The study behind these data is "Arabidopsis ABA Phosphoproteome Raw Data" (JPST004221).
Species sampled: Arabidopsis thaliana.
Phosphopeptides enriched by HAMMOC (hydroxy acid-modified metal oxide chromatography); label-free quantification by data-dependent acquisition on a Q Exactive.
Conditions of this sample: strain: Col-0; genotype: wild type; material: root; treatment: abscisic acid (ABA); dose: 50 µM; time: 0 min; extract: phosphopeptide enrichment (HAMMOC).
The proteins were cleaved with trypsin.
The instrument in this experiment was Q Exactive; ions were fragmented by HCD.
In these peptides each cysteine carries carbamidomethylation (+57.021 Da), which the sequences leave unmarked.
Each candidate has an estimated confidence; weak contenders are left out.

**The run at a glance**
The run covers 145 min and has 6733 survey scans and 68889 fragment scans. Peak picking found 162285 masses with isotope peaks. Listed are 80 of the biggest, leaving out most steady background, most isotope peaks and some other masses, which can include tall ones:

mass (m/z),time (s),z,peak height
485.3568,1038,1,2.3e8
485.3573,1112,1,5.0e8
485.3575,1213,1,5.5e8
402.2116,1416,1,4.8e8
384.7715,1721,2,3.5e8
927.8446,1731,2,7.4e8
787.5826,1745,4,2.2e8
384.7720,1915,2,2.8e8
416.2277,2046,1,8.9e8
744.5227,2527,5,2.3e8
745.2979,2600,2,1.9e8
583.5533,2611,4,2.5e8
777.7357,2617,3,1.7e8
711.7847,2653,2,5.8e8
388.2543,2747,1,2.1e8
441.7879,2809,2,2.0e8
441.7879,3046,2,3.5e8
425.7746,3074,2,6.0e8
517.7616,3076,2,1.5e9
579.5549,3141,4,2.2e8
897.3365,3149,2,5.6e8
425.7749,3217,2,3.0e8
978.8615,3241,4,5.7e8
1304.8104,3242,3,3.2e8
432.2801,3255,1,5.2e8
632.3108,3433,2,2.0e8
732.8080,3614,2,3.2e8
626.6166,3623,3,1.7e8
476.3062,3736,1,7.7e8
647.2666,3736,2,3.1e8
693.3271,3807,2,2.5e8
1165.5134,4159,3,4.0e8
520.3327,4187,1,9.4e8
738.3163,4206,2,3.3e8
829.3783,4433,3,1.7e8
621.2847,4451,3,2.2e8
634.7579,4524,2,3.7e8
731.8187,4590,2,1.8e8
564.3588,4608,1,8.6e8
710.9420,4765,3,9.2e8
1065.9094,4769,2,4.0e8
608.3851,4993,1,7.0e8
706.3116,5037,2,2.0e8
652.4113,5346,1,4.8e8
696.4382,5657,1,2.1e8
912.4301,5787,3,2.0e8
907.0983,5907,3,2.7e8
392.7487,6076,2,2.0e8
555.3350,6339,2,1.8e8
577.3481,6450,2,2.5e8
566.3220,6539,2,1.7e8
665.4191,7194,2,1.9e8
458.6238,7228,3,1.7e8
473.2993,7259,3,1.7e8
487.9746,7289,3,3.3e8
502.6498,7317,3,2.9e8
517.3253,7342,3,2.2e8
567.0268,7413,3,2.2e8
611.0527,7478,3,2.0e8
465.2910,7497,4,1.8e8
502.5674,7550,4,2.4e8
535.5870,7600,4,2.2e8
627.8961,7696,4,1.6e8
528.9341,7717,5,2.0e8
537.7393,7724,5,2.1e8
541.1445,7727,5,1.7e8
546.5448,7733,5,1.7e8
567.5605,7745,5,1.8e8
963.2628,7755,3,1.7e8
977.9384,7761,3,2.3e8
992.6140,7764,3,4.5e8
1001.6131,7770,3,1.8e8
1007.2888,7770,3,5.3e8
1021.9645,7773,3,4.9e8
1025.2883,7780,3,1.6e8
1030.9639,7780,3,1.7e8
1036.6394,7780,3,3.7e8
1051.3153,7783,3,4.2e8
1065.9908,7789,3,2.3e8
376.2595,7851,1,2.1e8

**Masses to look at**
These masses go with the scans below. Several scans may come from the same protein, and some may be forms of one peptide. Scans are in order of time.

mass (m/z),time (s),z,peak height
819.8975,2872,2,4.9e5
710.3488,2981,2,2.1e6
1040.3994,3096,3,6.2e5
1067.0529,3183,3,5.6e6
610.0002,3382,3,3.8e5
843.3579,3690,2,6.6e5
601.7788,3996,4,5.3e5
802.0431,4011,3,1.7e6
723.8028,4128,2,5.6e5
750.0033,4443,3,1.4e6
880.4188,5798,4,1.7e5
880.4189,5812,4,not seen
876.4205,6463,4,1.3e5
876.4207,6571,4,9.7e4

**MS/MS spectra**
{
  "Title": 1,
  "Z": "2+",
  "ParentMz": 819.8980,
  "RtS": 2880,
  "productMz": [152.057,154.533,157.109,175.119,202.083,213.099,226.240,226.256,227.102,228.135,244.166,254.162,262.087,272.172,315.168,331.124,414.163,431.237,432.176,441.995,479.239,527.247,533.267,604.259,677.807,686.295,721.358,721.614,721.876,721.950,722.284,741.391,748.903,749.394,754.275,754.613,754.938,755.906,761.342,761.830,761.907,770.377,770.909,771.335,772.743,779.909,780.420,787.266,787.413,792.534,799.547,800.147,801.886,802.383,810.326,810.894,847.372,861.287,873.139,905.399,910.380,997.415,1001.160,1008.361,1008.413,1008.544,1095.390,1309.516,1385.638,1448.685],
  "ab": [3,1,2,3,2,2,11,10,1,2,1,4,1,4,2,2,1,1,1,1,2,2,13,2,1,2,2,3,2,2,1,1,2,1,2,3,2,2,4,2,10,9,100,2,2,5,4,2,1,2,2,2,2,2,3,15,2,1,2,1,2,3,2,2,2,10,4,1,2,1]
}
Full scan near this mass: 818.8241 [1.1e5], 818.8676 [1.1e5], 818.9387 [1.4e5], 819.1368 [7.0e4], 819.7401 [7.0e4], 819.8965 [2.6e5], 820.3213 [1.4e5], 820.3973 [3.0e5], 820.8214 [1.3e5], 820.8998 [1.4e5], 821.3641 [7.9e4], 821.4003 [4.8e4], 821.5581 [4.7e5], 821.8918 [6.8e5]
Best candidate: RPTPSLSSLS[Phospho]PSSSR
Confidence in the match: doubtful, 30%
Close rivals: RPTPSLS[Phospho]SLSPSSSR, doubtful, 10%; RPTPSLSS[Phospho]LSPSSSR, doubtful, 10%; RPTPS[Phospho]LSSLSPSSSR, doubtful, 5%
From: Uncharacterized protein (AN1_LOCUS17229, A0A654FLR4), if the peptide is right
What each peak is under the best match:
| m/z | ion |
|---|---|
| 175.119 | y_1 |
| 533.267 | y_5 |
| 1385.638 | y_13 |
| 254.162 | b_2 |
| 157.109 | y_1-18 |
| 1008.544 | b_10-98 |
| 770.909 | precursor-98(2+) |
| 810.894 | precursor-18(2+) |

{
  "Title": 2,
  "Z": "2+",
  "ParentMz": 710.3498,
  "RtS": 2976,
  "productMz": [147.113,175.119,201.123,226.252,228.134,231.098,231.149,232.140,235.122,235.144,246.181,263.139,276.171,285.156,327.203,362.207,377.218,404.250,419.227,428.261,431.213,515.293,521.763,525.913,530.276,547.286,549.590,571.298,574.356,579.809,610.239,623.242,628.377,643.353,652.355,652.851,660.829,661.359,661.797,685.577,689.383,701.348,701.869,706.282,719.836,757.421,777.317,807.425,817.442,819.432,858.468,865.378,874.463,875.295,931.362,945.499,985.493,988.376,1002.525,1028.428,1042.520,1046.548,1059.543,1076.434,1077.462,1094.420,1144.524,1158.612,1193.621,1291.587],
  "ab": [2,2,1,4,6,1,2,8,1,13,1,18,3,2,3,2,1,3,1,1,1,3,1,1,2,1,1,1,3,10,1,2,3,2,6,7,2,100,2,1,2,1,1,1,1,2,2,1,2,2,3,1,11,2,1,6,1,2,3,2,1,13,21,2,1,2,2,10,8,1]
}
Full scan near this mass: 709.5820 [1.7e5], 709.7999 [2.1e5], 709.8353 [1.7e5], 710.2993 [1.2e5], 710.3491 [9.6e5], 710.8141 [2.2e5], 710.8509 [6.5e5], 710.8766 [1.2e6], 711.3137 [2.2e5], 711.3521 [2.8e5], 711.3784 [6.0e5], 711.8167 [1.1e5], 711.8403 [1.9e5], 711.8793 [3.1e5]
Best candidate: KFTSTEISAIS[Phospho]R
Confidence in the match: leaning, 80%
Close rivals: KFTSTEIS[Phospho]AISR, doubtful, 20%
From: dCMP deaminase (T8P19.50, Q9SMP4)
What each peak is under the best match:
| m/z | ion |
|---|---|
| 175.119 | y_1 |
| 1144.524 | y_10 |
| 1291.587 | y_11 |
| 276.171 | b_2 |
| 377.218 | b_3 |
| 807.425 | b_7 |
| 428.261 | y_4-98 |
| 515.293 | y_5-98 |
| 628.377 | y_6-98 |
| 757.421 | y_7-98 |
| 858.468 | y_8-98 |
| 945.499 | y_9-98 |
| 1046.548 | y_10-98 |
| 1193.621 | y_11-98 |
| 547.286 | b_5-18 |
| 661.359 | precursor-98(2+) |
| 701.348 | precursor-18(2+) |
| 201.123 | internal-IS |
| 231.098 | internal-TE |
| 431.213 | internal-STEI |
Another precursor seems to contribute: VYVGQGQDGISAVK/2 at m/z 710.88, with y_1 147.113, y_2 246.181, b_2 263.139, b_3 362.207, y_4 404.250, b_4 419.227, y_6 574.356, y_7 689.383, y_8 817.442, y_9 874.463, y_10 1002.525, y_11 1059.543, y_12 1158.612

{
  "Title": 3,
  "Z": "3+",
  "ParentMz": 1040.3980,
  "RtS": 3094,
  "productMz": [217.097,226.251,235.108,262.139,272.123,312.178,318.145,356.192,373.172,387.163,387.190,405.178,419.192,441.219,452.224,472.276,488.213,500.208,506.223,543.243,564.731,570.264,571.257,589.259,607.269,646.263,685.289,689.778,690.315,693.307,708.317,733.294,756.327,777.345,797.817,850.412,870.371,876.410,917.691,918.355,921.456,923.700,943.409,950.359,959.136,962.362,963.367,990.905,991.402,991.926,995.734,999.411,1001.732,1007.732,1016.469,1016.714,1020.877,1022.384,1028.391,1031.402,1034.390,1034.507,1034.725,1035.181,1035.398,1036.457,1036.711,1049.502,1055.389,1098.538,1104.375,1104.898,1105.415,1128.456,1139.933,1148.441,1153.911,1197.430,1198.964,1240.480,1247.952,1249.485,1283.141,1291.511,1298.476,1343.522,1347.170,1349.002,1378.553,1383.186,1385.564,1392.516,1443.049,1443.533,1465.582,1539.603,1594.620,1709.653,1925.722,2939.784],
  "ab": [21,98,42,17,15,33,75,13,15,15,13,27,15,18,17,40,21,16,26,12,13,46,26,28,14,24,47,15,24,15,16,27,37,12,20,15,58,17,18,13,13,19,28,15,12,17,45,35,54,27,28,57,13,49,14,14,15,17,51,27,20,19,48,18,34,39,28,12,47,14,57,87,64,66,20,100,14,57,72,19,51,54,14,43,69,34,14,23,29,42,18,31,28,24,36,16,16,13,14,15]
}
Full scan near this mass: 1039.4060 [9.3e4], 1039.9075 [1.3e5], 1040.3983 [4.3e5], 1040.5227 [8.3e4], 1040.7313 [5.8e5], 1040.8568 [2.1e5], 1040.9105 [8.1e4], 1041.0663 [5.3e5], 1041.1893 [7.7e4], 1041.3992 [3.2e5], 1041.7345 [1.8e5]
Best candidate: FSTSTTTSVS[Phospho]DSEDESSYEENADEEHR
Confidence in the match: confident, 99%
From: Exocyst subunit Exo70 family protein (AT9943_LOCUS22623, A0A7G2FNS0)
What each peak is:
| m/z | ion |
|---|---|
| 312.178 | y_2 |
| 441.219 | y_3 |
| 570.264 | y_4 |
| 685.289 | y_5 |
| 756.327 | y_6 |
| 870.371 | y_7 |
| 999.411 | y_8 |
| 500.208 | y_8(2+) |
| 1128.456 | y_9 |
| 564.731 | y_9(2+) |
| 1291.511 | y_10 |
| 646.263 | y_10(2+) |
| 1378.553 | y_11 |
| 689.778 | y_11(2+) |
| 1465.582 | y_12 |
| 733.294 | y_12(2+) |
| 1594.620 | y_13 |
| 797.817 | y_13(2+) |
| 1709.653 | y_14 |
| 1925.722 | y_16 |
| 963.367 | y_16(2+) |
| 1020.877 | y_17(2+) |
| 1104.375 | y_18(2+) |
| 1153.911 | y_19(2+) |
| 1197.430 | y_20(2+) |
| 1247.952 | y_21(2+) |
| 1298.476 | y_22(2+) |
| 1349.002 | y_23(2+) |
| 1392.516 | y_24(2+) |
| 1443.049 | y_25(2+) |
| 962.362 | y_25(3+) |
| 235.108 | b_2 |
| 1055.389 | y_18-98(2+) |
| 1148.441 | y_20-98(2+) |
| 1198.964 | y_21-98(2+) |
| 1249.485 | y_22-98(2+) |
| 1343.522 | y_24-98(2+) |
| 217.097 | b_2-18 |
| 318.145 | b_3-18 |
| 405.178 | b_4-18 |
| 506.223 | b_5-18 |
| 607.269 | b_6-18 |
| 708.317 | b_7-18 |
| 1007.732 | precursor-98(3+) |
| 1034.390 | precursor-18(3+) |
| 1034.725 | precursor-17(3+) |

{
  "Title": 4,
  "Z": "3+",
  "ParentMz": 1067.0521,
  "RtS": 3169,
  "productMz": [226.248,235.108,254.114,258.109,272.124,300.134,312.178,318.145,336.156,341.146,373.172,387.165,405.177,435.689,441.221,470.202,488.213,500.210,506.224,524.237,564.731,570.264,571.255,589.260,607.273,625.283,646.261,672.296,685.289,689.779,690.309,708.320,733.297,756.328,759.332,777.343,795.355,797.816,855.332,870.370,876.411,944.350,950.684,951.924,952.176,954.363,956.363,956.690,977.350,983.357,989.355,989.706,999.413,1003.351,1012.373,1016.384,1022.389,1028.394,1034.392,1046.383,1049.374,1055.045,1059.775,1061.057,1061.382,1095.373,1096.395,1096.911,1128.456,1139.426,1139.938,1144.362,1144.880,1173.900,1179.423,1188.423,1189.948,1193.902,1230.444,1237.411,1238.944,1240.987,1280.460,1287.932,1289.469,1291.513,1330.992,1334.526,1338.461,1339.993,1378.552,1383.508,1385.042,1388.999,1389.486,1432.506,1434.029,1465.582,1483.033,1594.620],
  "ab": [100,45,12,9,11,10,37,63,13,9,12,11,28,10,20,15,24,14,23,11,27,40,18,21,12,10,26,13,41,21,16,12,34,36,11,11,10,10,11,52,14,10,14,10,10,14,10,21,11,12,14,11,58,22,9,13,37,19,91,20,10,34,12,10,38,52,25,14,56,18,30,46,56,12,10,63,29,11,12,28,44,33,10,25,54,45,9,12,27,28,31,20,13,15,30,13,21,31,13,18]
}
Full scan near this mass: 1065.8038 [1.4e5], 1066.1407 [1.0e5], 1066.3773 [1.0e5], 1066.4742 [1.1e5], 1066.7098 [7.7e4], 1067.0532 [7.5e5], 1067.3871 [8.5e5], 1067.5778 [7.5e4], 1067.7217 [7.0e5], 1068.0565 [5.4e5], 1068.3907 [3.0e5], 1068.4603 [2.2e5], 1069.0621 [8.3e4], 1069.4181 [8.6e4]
Relative to scan 3, the neutral mass is about 79.96 Da heavier. The peaks in common include that scan's y_10, y_10(2+), y_11, y_11(2+), y_12, y_12(2+), y_13 and y_13(2+). Shifted by that mass, divided by the ion's charge: scan 3's y_16(2+) to 1003.351, y_18(2+) to 1144.362, y_19(2+) to 1193.902, y_20(2+) to 1237.411, y_21(2+) to 1287.932.
Best candidate: FSTSTTTSVS[Phospho]DS[Phospho]EDESSYEENADEEHR
Confidence in the match: confident, 99%
From: Exocyst subunit Exo70 family protein (AT9943_LOCUS22623, A0A7G2FNS0)
What each peak is:
| m/z | ion |
|---|---|
| 312.178 | y_2 |
| 441.221 | y_3 |
| 570.264 | y_4 |
| 685.289 | y_5 |
| 756.328 | y_6 |
| 870.370 | y_7 |
| 435.689 | y_7(2+) |
| 999.413 | y_8 |
| 500.210 | y_8(2+) |
| 1128.456 | y_9 |
| 564.731 | y_9(2+) |
| 1291.513 | y_10 |
| 646.261 | y_10(2+) |
| 1378.552 | y_11 |
| 689.779 | y_11(2+) |
| 1465.582 | y_12 |
| 733.297 | y_12(2+) |
| 1594.620 | y_13 |
| 797.816 | y_13(2+) |
| 855.332 | y_14(2+) |
| 1003.351 | y_16(2+) |
| 1144.362 | y_18(2+) |
| 1193.902 | y_19(2+) |
| 1237.411 | y_20(2+) |
| 1287.932 | y_21(2+) |
| 1338.461 | y_22(2+) |
| 1432.506 | y_24(2+) |
| 1483.033 | y_25(2+) |
| 235.108 | b_2 |
| 336.156 | b_3 |
| 524.237 | b_5 |
| 625.283 | b_6 |
| 954.363 | y_16-98(2+) |
| 1095.373 | y_18-98(2+) |
| 1188.423 | y_20-98(2+) |
| 1238.944 | y_21-98(2+) |
| 1289.469 | y_22-98(2+) |
| 1339.993 | y_23-98(2+) |
| 1383.508 | y_24-98(2+) |
| 1434.029 | y_25-98(2+) |
| 318.145 | b_3-18 |
| 405.177 | b_4-18 |
| 506.224 | b_5-18 |
| 607.273 | b_6-18 |
| 708.320 | b_7-18 |
| 795.355 | b_8-18 |
| 1034.392 | precursor-98(3+) |
| 1061.057 | precursor-18(3+) |
| 1061.382 | precursor-17(3+) |

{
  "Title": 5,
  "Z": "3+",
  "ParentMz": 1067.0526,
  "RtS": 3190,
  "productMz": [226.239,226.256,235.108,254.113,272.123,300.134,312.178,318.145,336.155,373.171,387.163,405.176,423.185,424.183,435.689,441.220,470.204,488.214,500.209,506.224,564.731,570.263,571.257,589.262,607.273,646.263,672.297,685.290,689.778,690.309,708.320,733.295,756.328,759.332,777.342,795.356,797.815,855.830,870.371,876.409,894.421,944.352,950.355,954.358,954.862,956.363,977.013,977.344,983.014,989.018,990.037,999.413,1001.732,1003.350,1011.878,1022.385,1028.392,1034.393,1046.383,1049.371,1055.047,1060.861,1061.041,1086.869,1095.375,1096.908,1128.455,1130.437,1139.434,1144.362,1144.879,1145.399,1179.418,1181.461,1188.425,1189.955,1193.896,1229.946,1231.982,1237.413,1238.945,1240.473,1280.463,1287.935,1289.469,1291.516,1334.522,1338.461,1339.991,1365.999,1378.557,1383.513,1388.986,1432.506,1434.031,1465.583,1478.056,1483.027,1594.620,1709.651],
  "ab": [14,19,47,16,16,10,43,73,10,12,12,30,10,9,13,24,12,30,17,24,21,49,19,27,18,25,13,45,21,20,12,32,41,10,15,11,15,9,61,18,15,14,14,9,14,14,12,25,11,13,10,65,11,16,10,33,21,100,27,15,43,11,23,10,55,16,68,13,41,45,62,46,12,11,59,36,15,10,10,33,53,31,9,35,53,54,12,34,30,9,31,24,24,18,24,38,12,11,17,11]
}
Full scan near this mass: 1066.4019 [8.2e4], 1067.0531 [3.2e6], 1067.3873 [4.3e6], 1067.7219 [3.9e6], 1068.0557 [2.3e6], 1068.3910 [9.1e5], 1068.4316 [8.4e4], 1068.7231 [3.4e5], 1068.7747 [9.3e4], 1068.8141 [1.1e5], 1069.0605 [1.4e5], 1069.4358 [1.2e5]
The same precursor as scan 4 and at about the same time. Recurring here: scan 4's y_16(2+), y_18(2+), y_19(2+), y_20(2+), y_21(2+), y_22(2+), y_24(2+) and y_25(2+).
Best candidate: FSTSTTTSVS[Phospho]DS[Phospho]EDESSYEENADEEHR
Confidence in the match: confident, 99%
From: Exocyst subunit Exo70 family protein (AT9943_LOCUS22623, A0A7G2FNS0)
What each peak is:
| m/z | ion |
|---|---|
| 312.178 | y_2 |
| 441.220 | y_3 |
| 570.263 | y_4 |
| 685.290 | y_5 |
| 756.328 | y_6 |
| 870.371 | y_7 |
| 435.689 | y_7(2+) |
| 999.413 | y_8 |
| 500.209 | y_8(2+) |
| 1128.455 | y_9 |
| 564.731 | y_9(2+) |
| 1291.516 | y_10 |
| 646.263 | y_10(2+) |
| 1378.557 | y_11 |
| 689.778 | y_11(2+) |
| 1465.583 | y_12 |
| 733.295 | y_12(2+) |
| 1594.620 | y_13 |
| 797.815 | y_13(2+) |
| 1709.651 | y_14 |
| 1003.350 | y_16(2+) |
| 1060.861 | y_17(2+) |
| 1144.362 | y_18(2+) |
| 1193.896 | y_19(2+) |
| 1237.413 | y_20(2+) |
| 1287.935 | y_21(2+) |
| 1338.461 | y_22(2+) |
| 1388.986 | y_23(2+) |
| 1432.506 | y_24(2+) |
| 1483.027 | y_25(2+) |
| 989.018 | y_25(3+) |
| 235.108 | b_2 |
| 336.155 | b_3 |
| 423.185 | b_4 |
| 954.358 | y_16-98(2+) |
| 1011.878 | y_17-98(2+) |
| 1095.375 | y_18-98(2+) |
| 1188.425 | y_20-98(2+) |
| 1238.945 | y_21-98(2+) |
| 1289.469 | y_22-98(2+) |
| 1339.991 | y_23-98(2+) |
| 1383.513 | y_24-98(2+) |
| 1434.031 | y_25-98(2+) |
| 318.145 | b_3-18 |
| 405.176 | b_4-18 |
| 506.224 | b_5-18 |
| 607.273 | b_6-18 |
| 708.320 | b_7-18 |
| 795.356 | b_8-18 |
| 894.421 | b_9-18 |
| 1034.393 | precursor-98(3+) |
| 1061.041 | precursor-18(3+) |
| 954.862 | y_16-98(2+) iso1 |

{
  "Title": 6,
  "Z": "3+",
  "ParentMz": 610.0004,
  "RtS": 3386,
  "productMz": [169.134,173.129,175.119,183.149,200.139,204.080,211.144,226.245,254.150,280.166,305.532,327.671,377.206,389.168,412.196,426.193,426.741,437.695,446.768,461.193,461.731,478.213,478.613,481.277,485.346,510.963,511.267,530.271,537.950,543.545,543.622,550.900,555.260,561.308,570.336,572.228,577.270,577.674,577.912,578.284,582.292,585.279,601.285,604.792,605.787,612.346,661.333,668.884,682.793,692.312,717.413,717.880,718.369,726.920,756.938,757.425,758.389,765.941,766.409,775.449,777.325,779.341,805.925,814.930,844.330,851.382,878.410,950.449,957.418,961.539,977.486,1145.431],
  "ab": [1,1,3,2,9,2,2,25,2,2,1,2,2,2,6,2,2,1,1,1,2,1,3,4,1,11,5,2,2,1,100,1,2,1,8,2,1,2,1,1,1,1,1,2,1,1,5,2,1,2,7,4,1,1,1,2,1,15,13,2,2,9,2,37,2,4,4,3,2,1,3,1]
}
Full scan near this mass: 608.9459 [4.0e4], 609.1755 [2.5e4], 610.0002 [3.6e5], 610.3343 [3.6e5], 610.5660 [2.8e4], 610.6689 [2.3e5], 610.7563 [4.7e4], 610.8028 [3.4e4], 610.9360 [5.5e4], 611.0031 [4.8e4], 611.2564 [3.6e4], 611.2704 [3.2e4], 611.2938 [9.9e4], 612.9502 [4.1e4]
Best candidate: AKPPIIVTRDS[Phospho]PNALR
Confidence in the match: fairly confident, 95%
From: AT-hook motif nuclear-localized protein 27 (AHL27, Q9S7C9)
What each peak is:
| m/z | ion |
|---|---|
| 175.119 | y_1 |
| 570.336 | y_5 |
| 555.260 | y_9(2+) |
| 604.792 | y_10(2+) |
| 661.333 | y_11(2+) |
| 717.880 | y_12(2+) |
| 766.409 | y_13(2+) |
| 814.930 | y_14(2+) |
| 543.622 | y_14(3+) |
| 200.139 | b_2 |
| 612.346 | y_11-98(2+) |
| 668.884 | y_12-98(2+) |
| 717.413 | y_13-98(2+) |
| 765.941 | y_14-98(2+) |
| 805.925 | y_14-18(2+) |
| 280.166 | b_3-17 |

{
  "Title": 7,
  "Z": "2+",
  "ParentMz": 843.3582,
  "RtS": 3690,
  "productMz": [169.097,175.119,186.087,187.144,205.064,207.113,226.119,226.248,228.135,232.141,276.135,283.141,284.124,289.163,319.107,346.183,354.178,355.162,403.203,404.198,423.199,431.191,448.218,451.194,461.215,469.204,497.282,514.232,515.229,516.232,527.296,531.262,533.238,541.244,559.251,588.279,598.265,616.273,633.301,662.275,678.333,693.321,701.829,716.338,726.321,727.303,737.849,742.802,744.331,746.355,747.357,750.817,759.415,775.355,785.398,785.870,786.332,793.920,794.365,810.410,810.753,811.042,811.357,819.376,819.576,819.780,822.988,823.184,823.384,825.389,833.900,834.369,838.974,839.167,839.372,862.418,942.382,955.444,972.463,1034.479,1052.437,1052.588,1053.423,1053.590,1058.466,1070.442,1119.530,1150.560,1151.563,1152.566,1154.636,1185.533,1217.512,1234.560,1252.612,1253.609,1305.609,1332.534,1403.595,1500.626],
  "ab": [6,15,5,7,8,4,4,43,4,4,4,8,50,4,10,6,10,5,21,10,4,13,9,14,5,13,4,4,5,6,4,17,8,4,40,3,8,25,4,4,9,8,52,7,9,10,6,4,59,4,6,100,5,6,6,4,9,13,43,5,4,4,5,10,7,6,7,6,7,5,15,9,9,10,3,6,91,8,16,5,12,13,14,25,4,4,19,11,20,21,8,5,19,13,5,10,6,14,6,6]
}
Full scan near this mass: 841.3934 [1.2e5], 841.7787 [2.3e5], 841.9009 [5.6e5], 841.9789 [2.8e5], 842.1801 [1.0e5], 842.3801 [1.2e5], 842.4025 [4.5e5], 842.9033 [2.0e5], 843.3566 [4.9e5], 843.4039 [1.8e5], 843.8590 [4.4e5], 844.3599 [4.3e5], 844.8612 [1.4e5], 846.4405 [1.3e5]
Best candidate: GGAPADFQPS[Phospho]FQGGGGR
Confidence in the match: confident, 99%
From: Small ribosomal subunit protein eS10z (RPS10A, Q9SW09)
What each peak is:
| m/z | ion |
|---|---|
| 175.119 | y_1 |
| 232.141 | y_2 |
| 289.163 | y_3 |
| 346.183 | y_4 |
| 403.203 | y_5 |
| 531.262 | y_6 |
| 678.333 | y_7 |
| 942.382 | y_9 |
| 1070.442 | y_10 |
| 1217.512 | y_11 |
| 1332.534 | y_12 |
| 1500.626 | y_14 |
| 750.817 | y_14(2+) |
| 786.332 | y_15(2+) |
| 186.087 | b_3 |
| 283.141 | b_4 |
| 354.178 | b_5 |
| 469.204 | b_6 |
| 616.273 | b_7 |
| 744.331 | b_8 |
| 514.232 | y_6-17 |
| 747.357 | y_8-98 |
| 972.463 | y_10-98 |
| 1052.437 | y_10-18 |
| 1053.423 | y_10-17 |
| 1119.530 | y_11-98 |
| 1234.560 | y_12-98 |
| 1305.609 | y_13-98 |
| 701.829 | y_14-98(2+) |
| 451.194 | b_6-18 |
| 598.265 | b_7-18 |
| 726.321 | b_8-18 |
| 727.303 | b_8-17 |
| 1185.533 | b_12-98 |
| 588.279 | a_7 |
| 716.338 | a_8 |
| 794.365 | precursor-98(2+) |
| 169.097 | internal-AP |
| 226.119 | internal-QP |
| 276.135 | internal-FQ |
| 284.124 | internal-PAD |
| 355.162 | internal-APAD |
| 431.191 | internal-PADF |
| 559.251 | internal-PADFQ |

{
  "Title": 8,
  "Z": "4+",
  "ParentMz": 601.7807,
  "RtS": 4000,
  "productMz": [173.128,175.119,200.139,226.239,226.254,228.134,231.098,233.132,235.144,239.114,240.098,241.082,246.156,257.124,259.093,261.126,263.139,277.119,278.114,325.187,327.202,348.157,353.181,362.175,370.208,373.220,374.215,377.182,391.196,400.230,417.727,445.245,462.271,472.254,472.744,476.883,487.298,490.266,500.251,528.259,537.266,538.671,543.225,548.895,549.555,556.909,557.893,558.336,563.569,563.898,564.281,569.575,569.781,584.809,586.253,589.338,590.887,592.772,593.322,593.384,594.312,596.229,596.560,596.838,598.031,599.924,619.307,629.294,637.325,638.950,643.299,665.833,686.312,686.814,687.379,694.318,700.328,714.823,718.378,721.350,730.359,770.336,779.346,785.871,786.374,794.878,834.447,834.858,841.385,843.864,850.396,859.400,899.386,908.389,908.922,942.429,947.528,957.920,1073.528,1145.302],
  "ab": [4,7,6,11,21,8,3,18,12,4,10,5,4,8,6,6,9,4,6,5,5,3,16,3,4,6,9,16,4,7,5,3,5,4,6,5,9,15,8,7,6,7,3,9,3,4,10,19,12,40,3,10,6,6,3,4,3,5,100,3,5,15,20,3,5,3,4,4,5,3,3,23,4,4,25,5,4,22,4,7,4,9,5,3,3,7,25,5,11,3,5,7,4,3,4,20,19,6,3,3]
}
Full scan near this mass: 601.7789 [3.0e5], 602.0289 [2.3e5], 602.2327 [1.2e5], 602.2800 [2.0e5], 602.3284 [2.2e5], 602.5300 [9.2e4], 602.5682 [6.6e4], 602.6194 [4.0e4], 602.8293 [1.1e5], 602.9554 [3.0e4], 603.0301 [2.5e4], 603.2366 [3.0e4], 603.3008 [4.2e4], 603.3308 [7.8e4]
Best candidate: VYNLVEEEGSLES[Phospho]DDDKVKR
Confidence in the match: confident, 99%
From: hypothetical protein (AT9943_LOCUS11326, A0A7G2ENJ1)
What each peak is:
| m/z | ion |
|---|---|
| 175.119 | y_1 |
| 348.157 | y_8(3+) |
| 586.253 | y_9(2+) |
| 686.312 | y_11(2+) |
| 714.823 | y_12(2+) |
| 476.883 | y_12(3+) |
| 779.346 | y_13(2+) |
| 843.864 | y_14(2+) |
| 908.389 | y_15(2+) |
| 957.920 | y_16(2+) |
| 638.950 | y_16(3+) |
| 263.139 | b_2 |
| 377.182 | b_3 |
| 490.266 | b_4 |
| 589.338 | b_5 |
| 718.378 | b_6 |
| 472.744 | y_8-98(2+) |
| 1073.528 | y_9-98 |
| 537.266 | y_9-98(2+) |
| 637.325 | y_11-98(2+) |
| 665.833 | y_12-98(2+) |
| 730.359 | y_13-98(2+) |
| 770.336 | y_13-18(2+) |
| 794.878 | y_14-98(2+) |
| 834.858 | y_14-18(2+) |
| 859.400 | y_15-98(2+) |
| 899.386 | y_15-18(2+) |
| 472.254 | b_4-18 |
| 235.144 | a_2 |
| 462.271 | a_4 |
| 327.202 | internal-NLV |
| 391.196 | internal-YNL |
| 686.814 | y_11(2+) iso1 |

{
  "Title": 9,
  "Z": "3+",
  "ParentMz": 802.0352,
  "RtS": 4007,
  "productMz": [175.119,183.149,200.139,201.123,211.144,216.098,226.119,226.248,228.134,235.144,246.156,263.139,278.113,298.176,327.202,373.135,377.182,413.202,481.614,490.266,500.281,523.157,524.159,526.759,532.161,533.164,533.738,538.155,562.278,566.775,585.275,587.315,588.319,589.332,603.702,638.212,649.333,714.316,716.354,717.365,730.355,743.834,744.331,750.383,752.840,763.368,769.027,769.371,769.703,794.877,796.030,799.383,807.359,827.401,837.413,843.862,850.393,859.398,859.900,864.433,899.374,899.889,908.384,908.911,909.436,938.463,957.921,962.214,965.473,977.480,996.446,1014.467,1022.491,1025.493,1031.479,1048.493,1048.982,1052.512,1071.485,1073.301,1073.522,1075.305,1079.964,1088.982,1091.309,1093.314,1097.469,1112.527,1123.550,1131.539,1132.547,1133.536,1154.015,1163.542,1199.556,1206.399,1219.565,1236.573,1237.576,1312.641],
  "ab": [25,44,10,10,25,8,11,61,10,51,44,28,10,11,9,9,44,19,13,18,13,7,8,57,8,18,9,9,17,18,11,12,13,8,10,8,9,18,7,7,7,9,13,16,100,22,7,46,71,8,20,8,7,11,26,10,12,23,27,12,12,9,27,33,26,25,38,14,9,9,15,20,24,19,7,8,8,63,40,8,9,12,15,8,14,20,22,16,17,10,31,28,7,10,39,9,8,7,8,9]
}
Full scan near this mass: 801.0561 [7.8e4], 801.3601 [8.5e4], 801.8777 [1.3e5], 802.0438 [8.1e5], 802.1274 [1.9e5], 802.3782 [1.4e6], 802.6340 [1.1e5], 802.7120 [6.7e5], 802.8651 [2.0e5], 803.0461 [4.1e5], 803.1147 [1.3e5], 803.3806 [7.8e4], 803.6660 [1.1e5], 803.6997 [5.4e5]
Same neutral mass as scan 8, in a different charge state and at about the same time. The peaks in common include scan 8's b_2, b_3, b_4, b_5, y_1, y_14(2+), y_15(2+) and y_16(2+).
Best candidate: VYNLVEEEGSLES[Phospho]DDDKVKR
Confidence in the match: leaning, 75%
Close rivals: VYNLVEEEGS[Phospho]LESDDDKVKR, doubtful, 15%
From: hypothetical protein (AT9943_LOCUS11326, A0A7G2ENJ1)
What each peak is under the best match:
| m/z | ion |
|---|---|
| 175.119 | y_1 |
| 843.862 | y_14(2+) |
| 908.384 | y_15(2+) |
| 957.921 | y_16(2+) |
| 1014.467 | y_17(2+) |
| 1071.485 | y_18(2+) |
| 263.139 | b_2 |
| 377.182 | b_3 |
| 490.266 | b_4 |
| 589.332 | b_5 |
| 1073.522 | y_9-98 |
| 730.355 | y_13-98(2+) |
| 794.877 | y_14-98(2+) |
| 859.398 | y_15-98(2+) |
| 899.374 | y_15-18(2+) |
| 965.473 | y_17-98(2+) |
| 1022.491 | y_18-98(2+) |
| 235.144 | a_2 |
| 769.371 | precursor-98(3+) |
| 796.030 | precursor-18(3+) |
| 327.202 | internal-NLV |
| 769.703 | precursor-98(3+) iso1 |
| 859.900 | y_15-98(2+) iso1 |

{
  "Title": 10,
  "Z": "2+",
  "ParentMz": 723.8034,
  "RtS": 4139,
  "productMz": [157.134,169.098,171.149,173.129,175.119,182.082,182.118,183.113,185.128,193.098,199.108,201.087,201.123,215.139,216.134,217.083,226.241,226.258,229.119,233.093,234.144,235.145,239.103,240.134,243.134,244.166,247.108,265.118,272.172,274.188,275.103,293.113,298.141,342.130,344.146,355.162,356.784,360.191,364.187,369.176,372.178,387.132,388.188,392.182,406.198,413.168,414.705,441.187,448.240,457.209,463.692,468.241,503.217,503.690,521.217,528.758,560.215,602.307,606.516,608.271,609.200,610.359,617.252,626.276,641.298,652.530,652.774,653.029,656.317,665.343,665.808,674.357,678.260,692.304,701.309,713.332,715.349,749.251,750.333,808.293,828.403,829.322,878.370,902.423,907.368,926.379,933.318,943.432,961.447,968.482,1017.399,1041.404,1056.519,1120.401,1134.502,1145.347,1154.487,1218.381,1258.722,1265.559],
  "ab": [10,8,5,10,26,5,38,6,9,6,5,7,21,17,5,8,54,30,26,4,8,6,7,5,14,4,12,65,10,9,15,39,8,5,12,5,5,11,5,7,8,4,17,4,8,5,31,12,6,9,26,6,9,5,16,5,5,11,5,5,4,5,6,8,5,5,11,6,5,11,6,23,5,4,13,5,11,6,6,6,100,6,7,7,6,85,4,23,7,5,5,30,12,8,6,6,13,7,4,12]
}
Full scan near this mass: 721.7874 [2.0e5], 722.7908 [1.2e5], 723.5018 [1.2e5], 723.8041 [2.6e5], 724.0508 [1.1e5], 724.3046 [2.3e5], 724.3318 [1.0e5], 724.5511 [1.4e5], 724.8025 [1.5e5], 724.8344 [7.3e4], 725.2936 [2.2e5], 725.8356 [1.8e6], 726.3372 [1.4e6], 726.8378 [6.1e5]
Best candidate: EYLDPECVS[Phospho]VR
Confidence in the match: confident, 99%
From: Exocyst subunit Exo70 family protein (AT9943_LOCUS22623, A0A7G2FNS0)
What each peak is:
| m/z | ion |
|---|---|
| 175.119 | y_1 |
| 274.188 | y_2 |
| 441.187 | y_3 |
| 829.322 | y_6 |
| 926.379 | y_7 |
| 463.692 | y_7(2+) |
| 1041.404 | y_8 |
| 1154.487 | y_9 |
| 293.113 | b_2 |
| 406.198 | b_3 |
| 521.217 | b_4 |
| 602.307 | y_5-98 |
| 342.130 | y_5-17(2+) |
| 828.403 | y_7-98 |
| 414.705 | y_7-98(2+) |
| 943.432 | y_8-98 |
| 1056.519 | y_9-98 |
| 528.758 | y_9-98(2+) |
| 275.103 | b_2-18 |
| 388.188 | b_3-18 |
| 503.217 | b_4-18 |
| 265.118 | a_2 |
| 201.123 | internal-LD-28 |
| 229.119 | internal-LD |
| 387.132 | internal-PEC |
| 392.182 | internal-YLD |

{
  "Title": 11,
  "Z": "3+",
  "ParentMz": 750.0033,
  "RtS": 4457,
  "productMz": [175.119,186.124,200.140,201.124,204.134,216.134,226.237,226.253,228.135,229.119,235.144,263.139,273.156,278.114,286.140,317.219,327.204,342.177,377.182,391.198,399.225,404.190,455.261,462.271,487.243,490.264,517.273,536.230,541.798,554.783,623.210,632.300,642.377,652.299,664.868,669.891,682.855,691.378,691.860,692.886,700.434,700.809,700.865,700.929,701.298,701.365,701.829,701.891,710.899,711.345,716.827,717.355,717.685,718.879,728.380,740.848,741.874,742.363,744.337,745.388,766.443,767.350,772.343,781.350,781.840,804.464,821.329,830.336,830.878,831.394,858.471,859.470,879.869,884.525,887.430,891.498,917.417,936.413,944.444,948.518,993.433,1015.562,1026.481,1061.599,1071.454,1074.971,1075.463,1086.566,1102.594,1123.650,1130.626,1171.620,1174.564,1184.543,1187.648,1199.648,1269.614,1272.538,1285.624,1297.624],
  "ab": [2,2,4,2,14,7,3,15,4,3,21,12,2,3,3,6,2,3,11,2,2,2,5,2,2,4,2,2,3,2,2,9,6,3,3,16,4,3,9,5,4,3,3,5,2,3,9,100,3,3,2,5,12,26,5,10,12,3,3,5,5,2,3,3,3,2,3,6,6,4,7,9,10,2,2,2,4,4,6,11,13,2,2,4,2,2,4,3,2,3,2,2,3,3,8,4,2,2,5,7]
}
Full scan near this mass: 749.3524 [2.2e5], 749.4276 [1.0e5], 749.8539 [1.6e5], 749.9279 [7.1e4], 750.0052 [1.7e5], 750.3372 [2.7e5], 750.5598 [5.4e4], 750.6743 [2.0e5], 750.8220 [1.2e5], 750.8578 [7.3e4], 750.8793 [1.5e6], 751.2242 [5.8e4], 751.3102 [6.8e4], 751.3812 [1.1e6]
Relative to scan 8, the neutral mass is about 156.11 Da lighter. Shared peaks include scan 8's b_2, b_3 and b_4. Moved by the same mass, divided by the ion's charge: scan 8's y_13(2+) to 701.298 (y_12(2+) here), y_15(2+) to 830.336 (y_14(2+) here), y_16(2+) to 879.869 (y_15(2+) here).
Best candidate: VYNLVEEEGSLES[Phospho]DDDKVK
Confidence in the match: leaning, 75%
Close rivals: VYNLVEEEGS[Phospho]LESDDDKVK, doubtful, 20%
From: hypothetical protein (AT9943_LOCUS11326, A0A7G2ENJ1)
What each peak is under the best match:
| m/z | ion |
|---|---|
| 1272.538 | y_11 |
| 701.298 | y_12(2+) |
| 830.336 | y_14(2+) |
| 879.869 | y_15(2+) |
| 936.413 | y_16(2+) |
| 993.433 | y_17(2+) |
| 1074.971 | y_18(2+) |
| 263.139 | b_2 |
| 377.182 | b_3 |
| 490.264 | b_4 |
| 917.417 | y_8-98 |
| 1174.564 | y_11-98 |
| 652.299 | y_12-98(2+) |
| 716.827 | y_13-98(2+) |
| 781.350 | y_14-98(2+) |
| 821.329 | y_14-18(2+) |
| 830.878 | y_15-98(2+) |
| 887.430 | y_16-98(2+) |
| 944.444 | y_17-98(2+) |
| 235.144 | a_2 |
| 462.271 | a_4 |
| 327.204 | internal-NLV |
| 391.198 | internal-YNL |
| 1075.463 | y_18(2+) iso1 |

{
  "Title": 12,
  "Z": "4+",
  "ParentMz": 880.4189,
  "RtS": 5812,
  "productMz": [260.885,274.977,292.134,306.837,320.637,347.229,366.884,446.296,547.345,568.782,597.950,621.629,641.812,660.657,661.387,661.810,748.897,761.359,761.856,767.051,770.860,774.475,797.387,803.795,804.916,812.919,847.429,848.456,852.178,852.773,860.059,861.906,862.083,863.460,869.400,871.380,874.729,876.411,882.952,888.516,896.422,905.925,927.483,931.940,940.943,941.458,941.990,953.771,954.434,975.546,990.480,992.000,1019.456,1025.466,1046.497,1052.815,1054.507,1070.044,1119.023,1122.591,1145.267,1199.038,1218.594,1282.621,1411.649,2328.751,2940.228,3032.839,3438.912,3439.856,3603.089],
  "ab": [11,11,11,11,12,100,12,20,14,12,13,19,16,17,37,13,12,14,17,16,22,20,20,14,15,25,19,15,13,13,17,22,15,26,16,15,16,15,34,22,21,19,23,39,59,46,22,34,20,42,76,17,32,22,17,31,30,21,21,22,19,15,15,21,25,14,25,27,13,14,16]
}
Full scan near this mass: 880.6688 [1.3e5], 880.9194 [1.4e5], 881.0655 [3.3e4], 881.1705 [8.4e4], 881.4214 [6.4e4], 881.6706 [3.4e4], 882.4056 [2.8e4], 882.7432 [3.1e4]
Best candidate: SS[Phospho]PPPEKPTAHLSLAESAVQECM[Oxidation]SNINTVISK
Confidence in the match: leaning, 75%
Close rivals: SSPPPEKPT[Phospho]AHLSLAESAVQECM[Oxidation]SNINTVISK, doubtful, 15%; S[Phospho]SPPPEKPTAHLSLAESAVQECM[Oxidation]SNINTVISK, doubtful, 5%
From: Exocyst subunit Exo70 family protein (AT9943_LOCUS22623, A0A7G2FNS0)
What each peak is under the best match:
| m/z | ion |
|---|---|
| 347.229 | y_3 |
| 446.296 | y_4 |
| 547.345 | y_5 |
| 661.387 | y_6 |
| 774.475 | y_7 |
| 888.516 | y_8 |
| 975.546 | y_9 |
| 1122.591 | y_10 |
| 1282.621 | y_11 |
| 641.812 | y_11(2+) |
| 1411.649 | y_12 |
| 661.810 | b_12(2+) |
| 761.856 | b_14(2+) |
| 797.387 | b_15(2+) |
| 861.906 | b_16(2+) |
| 940.943 | b_18(2+) |
| 990.480 | b_19(2+) |
| 660.657 | b_19(3+) |
| 1054.507 | b_20(2+) |
| 1119.023 | b_21(2+) |
| 1199.038 | b_22(2+) |
| 761.359 | y_13-18(2+) |
| 954.434 | y_17-18(2+) |
| 1046.497 | y_19-18(2+) |
| 812.919 | b_16-98(2+) |
| 896.422 | b_17-18(2+) |
| 931.940 | b_18-18(2+) |
| 1070.044 | b_21-98(2+) |

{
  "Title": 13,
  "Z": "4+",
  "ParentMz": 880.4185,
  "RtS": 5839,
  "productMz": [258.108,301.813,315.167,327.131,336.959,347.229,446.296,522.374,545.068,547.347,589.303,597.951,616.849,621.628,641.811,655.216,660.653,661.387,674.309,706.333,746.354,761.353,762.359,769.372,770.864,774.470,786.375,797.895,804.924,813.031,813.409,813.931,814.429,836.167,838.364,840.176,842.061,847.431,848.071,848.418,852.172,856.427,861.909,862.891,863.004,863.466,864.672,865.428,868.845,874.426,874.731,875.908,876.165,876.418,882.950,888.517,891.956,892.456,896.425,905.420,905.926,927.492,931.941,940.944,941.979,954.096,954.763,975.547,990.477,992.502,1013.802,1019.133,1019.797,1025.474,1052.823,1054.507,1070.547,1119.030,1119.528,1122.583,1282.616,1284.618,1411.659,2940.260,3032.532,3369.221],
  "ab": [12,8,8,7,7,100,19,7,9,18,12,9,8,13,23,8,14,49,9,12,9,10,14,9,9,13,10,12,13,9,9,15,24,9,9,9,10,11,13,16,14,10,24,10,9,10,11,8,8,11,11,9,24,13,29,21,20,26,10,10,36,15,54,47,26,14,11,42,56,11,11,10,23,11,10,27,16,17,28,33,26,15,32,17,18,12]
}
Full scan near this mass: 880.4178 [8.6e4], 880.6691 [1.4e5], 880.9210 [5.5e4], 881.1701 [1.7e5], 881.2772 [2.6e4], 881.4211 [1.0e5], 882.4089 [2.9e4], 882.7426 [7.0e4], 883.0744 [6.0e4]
Best candidate: SSPPPEKPTAHLS[Phospho]LAESAVQECM[Oxidation]SNINTVISK
Confidence in the match: leaning, 75%
Close rivals: SS[Phospho]PPPEKPTAHLSLAESAVQECM[Oxidation]SNINTVISK, doubtful, 10%
From: Exocyst subunit Exo70 family protein (AT9943_LOCUS22623, A0A7G2FNS0)
What each peak is under the best match:
| m/z | ion |
|---|---|
| 347.229 | y_3 |
| 446.296 | y_4 |
| 547.347 | y_5 |
| 661.387 | y_6 |
| 774.470 | y_7 |
| 888.517 | y_8 |
| 975.547 | y_9 |
| 1122.583 | y_10 |
| 1282.616 | y_11 |
| 641.811 | y_11(2+) |
| 1411.659 | y_12 |
| 706.333 | y_12(2+) |
| 992.502 | b_10 |
| 861.909 | b_16(2+) |
| 905.420 | b_17(2+) |
| 940.944 | b_18(2+) |
| 990.477 | b_19(2+) |
| 660.653 | b_19(3+) |
| 1054.507 | b_20(2+) |
| 1119.030 | b_21(2+) |
| 746.354 | b_21(3+) |
| 761.353 | y_13-18(2+) |
| 896.425 | b_17-18(2+) |
| 891.956 | b_18-98(2+) |
| 931.941 | b_18-18(2+) |
| 876.165 | precursor-17(4+) |
| 258.108 | internal-QE |
| 315.167 | internal-SNI |
| 876.418 | precursor-17(4+) iso1 |
| 892.456 | b_18-98(2+) iso1 |
| 1119.528 | b_21(2+) iso1 |

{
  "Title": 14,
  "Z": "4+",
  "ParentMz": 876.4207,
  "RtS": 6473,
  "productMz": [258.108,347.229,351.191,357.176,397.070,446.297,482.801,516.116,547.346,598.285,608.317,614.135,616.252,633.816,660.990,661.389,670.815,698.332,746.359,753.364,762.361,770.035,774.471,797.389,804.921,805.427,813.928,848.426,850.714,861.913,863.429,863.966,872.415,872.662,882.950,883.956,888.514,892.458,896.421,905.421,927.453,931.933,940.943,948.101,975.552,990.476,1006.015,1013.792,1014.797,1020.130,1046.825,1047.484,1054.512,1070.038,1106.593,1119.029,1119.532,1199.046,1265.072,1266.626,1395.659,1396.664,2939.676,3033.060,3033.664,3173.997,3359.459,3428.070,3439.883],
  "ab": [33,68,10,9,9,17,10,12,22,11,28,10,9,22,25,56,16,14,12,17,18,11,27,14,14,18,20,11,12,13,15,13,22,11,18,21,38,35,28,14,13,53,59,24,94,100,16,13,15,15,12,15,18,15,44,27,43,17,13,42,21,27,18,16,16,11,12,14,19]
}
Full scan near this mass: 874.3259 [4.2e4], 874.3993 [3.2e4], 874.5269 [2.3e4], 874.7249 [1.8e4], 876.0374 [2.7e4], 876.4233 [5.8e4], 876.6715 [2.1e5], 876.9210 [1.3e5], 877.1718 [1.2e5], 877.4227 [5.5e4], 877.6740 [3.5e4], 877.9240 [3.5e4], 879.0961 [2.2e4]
Best candidate: SS[Phospho]PPPEKPTAHLSLAESAVQECMSNINTVISK
Confidence in the match: tentative, 60%
Close rivals: SSPPPEKPTAHLS[Phospho]LAESAVQECMSNINTVISK, doubtful, 25%; SSPPPEKPT[Phospho]AHLSLAESAVQECMSNINTVISK, doubtful, 10%
From: Exocyst subunit Exo70 family protein (AT9943_LOCUS22623, A0A7G2FNS0)
What each peak is under the best match:
| m/z | ion |
|---|---|
| 347.229 | y_3 |
| 446.297 | y_4 |
| 547.346 | y_5 |
| 661.389 | y_6 |
| 774.471 | y_7 |
| 888.514 | y_8 |
| 975.552 | y_9 |
| 1106.593 | y_10 |
| 1266.626 | y_11 |
| 633.816 | y_11(2+) |
| 1395.659 | y_12 |
| 698.332 | y_12(2+) |
| 762.361 | y_13(2+) |
| 797.389 | b_15(2+) |
| 861.913 | b_16(2+) |
| 905.421 | b_17(2+) |
| 940.943 | b_18(2+) |
| 990.476 | b_19(2+) |
| 1054.512 | b_20(2+) |
| 1119.029 | b_21(2+) |
| 746.359 | b_21(3+) |
| 1199.046 | b_22(2+) |
| 948.101 | b_26(3+) |
| 1119.532 | b_31(3+) |
| 753.364 | b_14-17(2+) |
| 896.421 | b_17-18(2+) |
| 931.933 | b_18-18(2+) |
| 1070.038 | b_21-98(2+) |
| 258.108 | internal-QE |
| 357.176 | internal-VQE |
| 1396.664 | y_12 iso1 |

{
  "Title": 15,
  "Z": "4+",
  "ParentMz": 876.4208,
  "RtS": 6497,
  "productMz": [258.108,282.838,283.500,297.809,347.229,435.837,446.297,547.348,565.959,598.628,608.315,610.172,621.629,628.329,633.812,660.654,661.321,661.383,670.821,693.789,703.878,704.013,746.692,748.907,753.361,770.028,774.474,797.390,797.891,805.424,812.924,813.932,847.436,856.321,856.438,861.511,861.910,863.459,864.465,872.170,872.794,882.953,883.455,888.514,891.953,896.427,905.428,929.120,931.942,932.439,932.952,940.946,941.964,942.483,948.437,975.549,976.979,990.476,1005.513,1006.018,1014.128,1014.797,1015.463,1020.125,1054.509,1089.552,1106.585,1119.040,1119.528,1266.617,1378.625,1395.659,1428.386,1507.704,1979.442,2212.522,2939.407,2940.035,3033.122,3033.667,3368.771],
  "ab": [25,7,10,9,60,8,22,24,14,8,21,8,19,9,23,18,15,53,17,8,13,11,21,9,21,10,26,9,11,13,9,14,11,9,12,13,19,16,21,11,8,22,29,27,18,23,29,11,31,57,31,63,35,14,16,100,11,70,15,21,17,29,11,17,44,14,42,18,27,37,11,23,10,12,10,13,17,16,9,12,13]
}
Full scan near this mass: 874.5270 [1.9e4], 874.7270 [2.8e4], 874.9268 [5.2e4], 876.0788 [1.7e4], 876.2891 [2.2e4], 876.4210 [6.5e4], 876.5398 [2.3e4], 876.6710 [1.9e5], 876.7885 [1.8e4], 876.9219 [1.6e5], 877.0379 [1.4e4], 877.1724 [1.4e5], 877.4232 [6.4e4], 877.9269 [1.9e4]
Best candidate: SS[Phospho]PPPEKPTAHLSLAESAVQECMSNINTVISK
Confidence in the match: leaning, 65%
Close rivals: SSPPPEKPTAHLS[Phospho]LAESAVQECMSNINTVISK, doubtful, 20%; SSPPPEKPT[Phospho]AHLSLAESAVQECMSNINTVISK, doubtful, 10%
From: Exocyst subunit Exo70 family protein (AT9943_LOCUS22623, A0A7G2FNS0)
What each peak is under the best match:
| m/z | ion |
|---|---|
| 347.229 | y_3 |
| 446.297 | y_4 |
| 547.348 | y_5 |
| 661.383 | y_6 |
| 774.474 | y_7 |
| 888.514 | y_8 |
| 975.549 | y_9 |
| 1106.585 | y_10 |
| 1266.617 | y_11 |
| 633.812 | y_11(2+) |
| 1395.659 | y_12 |
| 797.390 | b_15(2+) |
| 861.910 | b_16(2+) |
| 905.428 | b_17(2+) |
| 940.946 | b_18(2+) |
| 990.476 | b_19(2+) |
| 660.654 | b_19(3+) |
| 1054.509 | b_20(2+) |
| 1119.040 | b_21(2+) |
| 1119.528 | b_31(3+) |
| 1089.552 | y_10-17 |
| 1378.625 | y_12-17 |
| 753.361 | b_14-17(2+) |
| 812.924 | b_16-98(2+) |
| 856.438 | b_17-98(2+) |
| 896.427 | b_17-18(2+) |
| 891.953 | b_18-98(2+) |
| 931.942 | b_18-18(2+) |
| 932.439 | b_18-17(2+) |
| 1005.513 | b_20-98(2+) |
| 872.170 | precursor-17(4+) |
| 258.108 | internal-QE |
| 797.891 | b_15(2+) iso1 |
| 1006.018 | b_20-98(2+) iso1 |

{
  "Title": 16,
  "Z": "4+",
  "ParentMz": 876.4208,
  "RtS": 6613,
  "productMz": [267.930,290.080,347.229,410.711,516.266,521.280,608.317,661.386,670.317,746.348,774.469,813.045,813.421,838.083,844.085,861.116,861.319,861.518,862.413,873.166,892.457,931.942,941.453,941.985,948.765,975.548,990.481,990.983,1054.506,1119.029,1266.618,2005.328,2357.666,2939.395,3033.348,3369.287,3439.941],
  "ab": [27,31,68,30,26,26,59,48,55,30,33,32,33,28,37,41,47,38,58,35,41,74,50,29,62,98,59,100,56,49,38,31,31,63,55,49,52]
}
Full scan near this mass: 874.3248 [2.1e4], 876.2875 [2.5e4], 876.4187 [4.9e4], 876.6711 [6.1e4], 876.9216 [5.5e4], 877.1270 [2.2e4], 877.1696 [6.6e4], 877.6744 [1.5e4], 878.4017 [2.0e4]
Best candidate: SS[Phospho]PPPEKPTAHLSLAESAVQECMSNINTVISK
Confidence in the match: doubtful, 30%
Close rivals: SSPPPEKPTAHLS[Phospho]LAESAVQECMSNINTVISK, doubtful, 20%; SSPPPEKPT[Phospho]AHLSLAESAVQECMSNINTVISK, doubtful, 20%; SSPPPEKPTAHLSLAES[Phospho]AVQECMSNINTVISK, doubtful, 10%
From: Exocyst subunit Exo70 family protein (AT9943_LOCUS22623, A0A7G2FNS0)
What each peak is under the best match:
| m/z | ion |
|---|---|
| 347.229 | y_3 |
| 661.386 | y_6 |
| 774.469 | y_7 |
| 975.548 | y_9 |
| 1266.618 | y_11 |
| 990.983 | y_18(2+) |
| 990.481 | b_19(2+) |
| 1054.506 | b_20(2+) |
| 1119.029 | b_21(2+) |
| 746.348 | b_21(3+) |
| 931.942 | b_18-18(2+) |

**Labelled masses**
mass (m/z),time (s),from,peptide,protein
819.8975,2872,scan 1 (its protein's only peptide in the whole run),RPTPSLSSLS[Phospho]PSSSR (only a guess),"Uncharacterized protein (A0A654FLR4), if the peptide is right (rests on one peptide)"
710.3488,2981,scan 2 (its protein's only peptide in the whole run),KFTSTEISAIS[Phospho]R (site uncertain),T8P19.50 (rests on one peptide)
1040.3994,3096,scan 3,FSTSTTTSVS[Phospho]DSEDESSYEENADEEHR,Exocyst subunit Exo70 family protein (A0A7G2FNS0)
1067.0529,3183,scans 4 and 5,FSTSTTTSVS[Phospho]DS[Phospho]EDESSYEENADEEHR,Exocyst subunit Exo70 family protein (A0A7G2FNS0)
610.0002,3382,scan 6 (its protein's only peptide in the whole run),AKPPIIVTRDS[Phospho]PNALR,AHL27 (rests on one peptide)
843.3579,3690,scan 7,GGAPADFQPS[Phospho]FQGGGGR,RPS10A
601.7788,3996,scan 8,VYNLVEEEGSLES[Phospho]DDDKVKR,hypothetical protein (A0A7G2ENJ1)
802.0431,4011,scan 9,VYNLVEEEGSLES[Phospho]DDDKVKR (site uncertain),hypothetical protein (A0A7G2ENJ1)
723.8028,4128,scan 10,EYLDPECVS[Phospho]VR,Exocyst subunit Exo70 family protein (A0A7G2FNS0)
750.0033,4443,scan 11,VYNLVEEEGSLES[Phospho]DDDKVK (site uncertain),hypothetical protein (A0A7G2ENJ1)
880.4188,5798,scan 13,SSPPPEKPTAHLS[Phospho]LAESAVQECM[Oxidation]SNINTVISK (site uncertain),Exocyst subunit Exo70 family protein (A0A7G2FNS0)
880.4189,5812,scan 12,SS[Phospho]PPPEKPTAHLSLAESAVQECM[Oxidation]SNINTVISK (site uncertain),Exocyst subunit Exo70 family protein (A0A7G2FNS0)
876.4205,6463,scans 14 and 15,SS[Phospho]PPPEKPTAHLSLAESAVQECMSNINTVISK (site uncertain),Exocyst subunit Exo70 family protein (A0A7G2FNS0)
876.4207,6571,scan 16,SS[Phospho]PPPEKPTAHLSLAESAVQECMSNINTVISK (site uncertain),Exocyst subunit Exo70 family protein (A0A7G2FNS0)

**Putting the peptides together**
- Scans 3, 4, 5, 10, 12, 13, 14, 15 and 16: 3 peptides of Exocyst subunit Exo70 family protein (AT9943_LOCUS22623, A0A7G2FNS0). These scans cover residues 8-39, 115-125 and 132-158 of its 634 residues.
- Scans 8, 9 and 11: 2 peptides of hypothetical protein (AT9943_LOCUS11326, A0A7G2ENJ1). These scans cover residues 88-107 of its 1160 residues.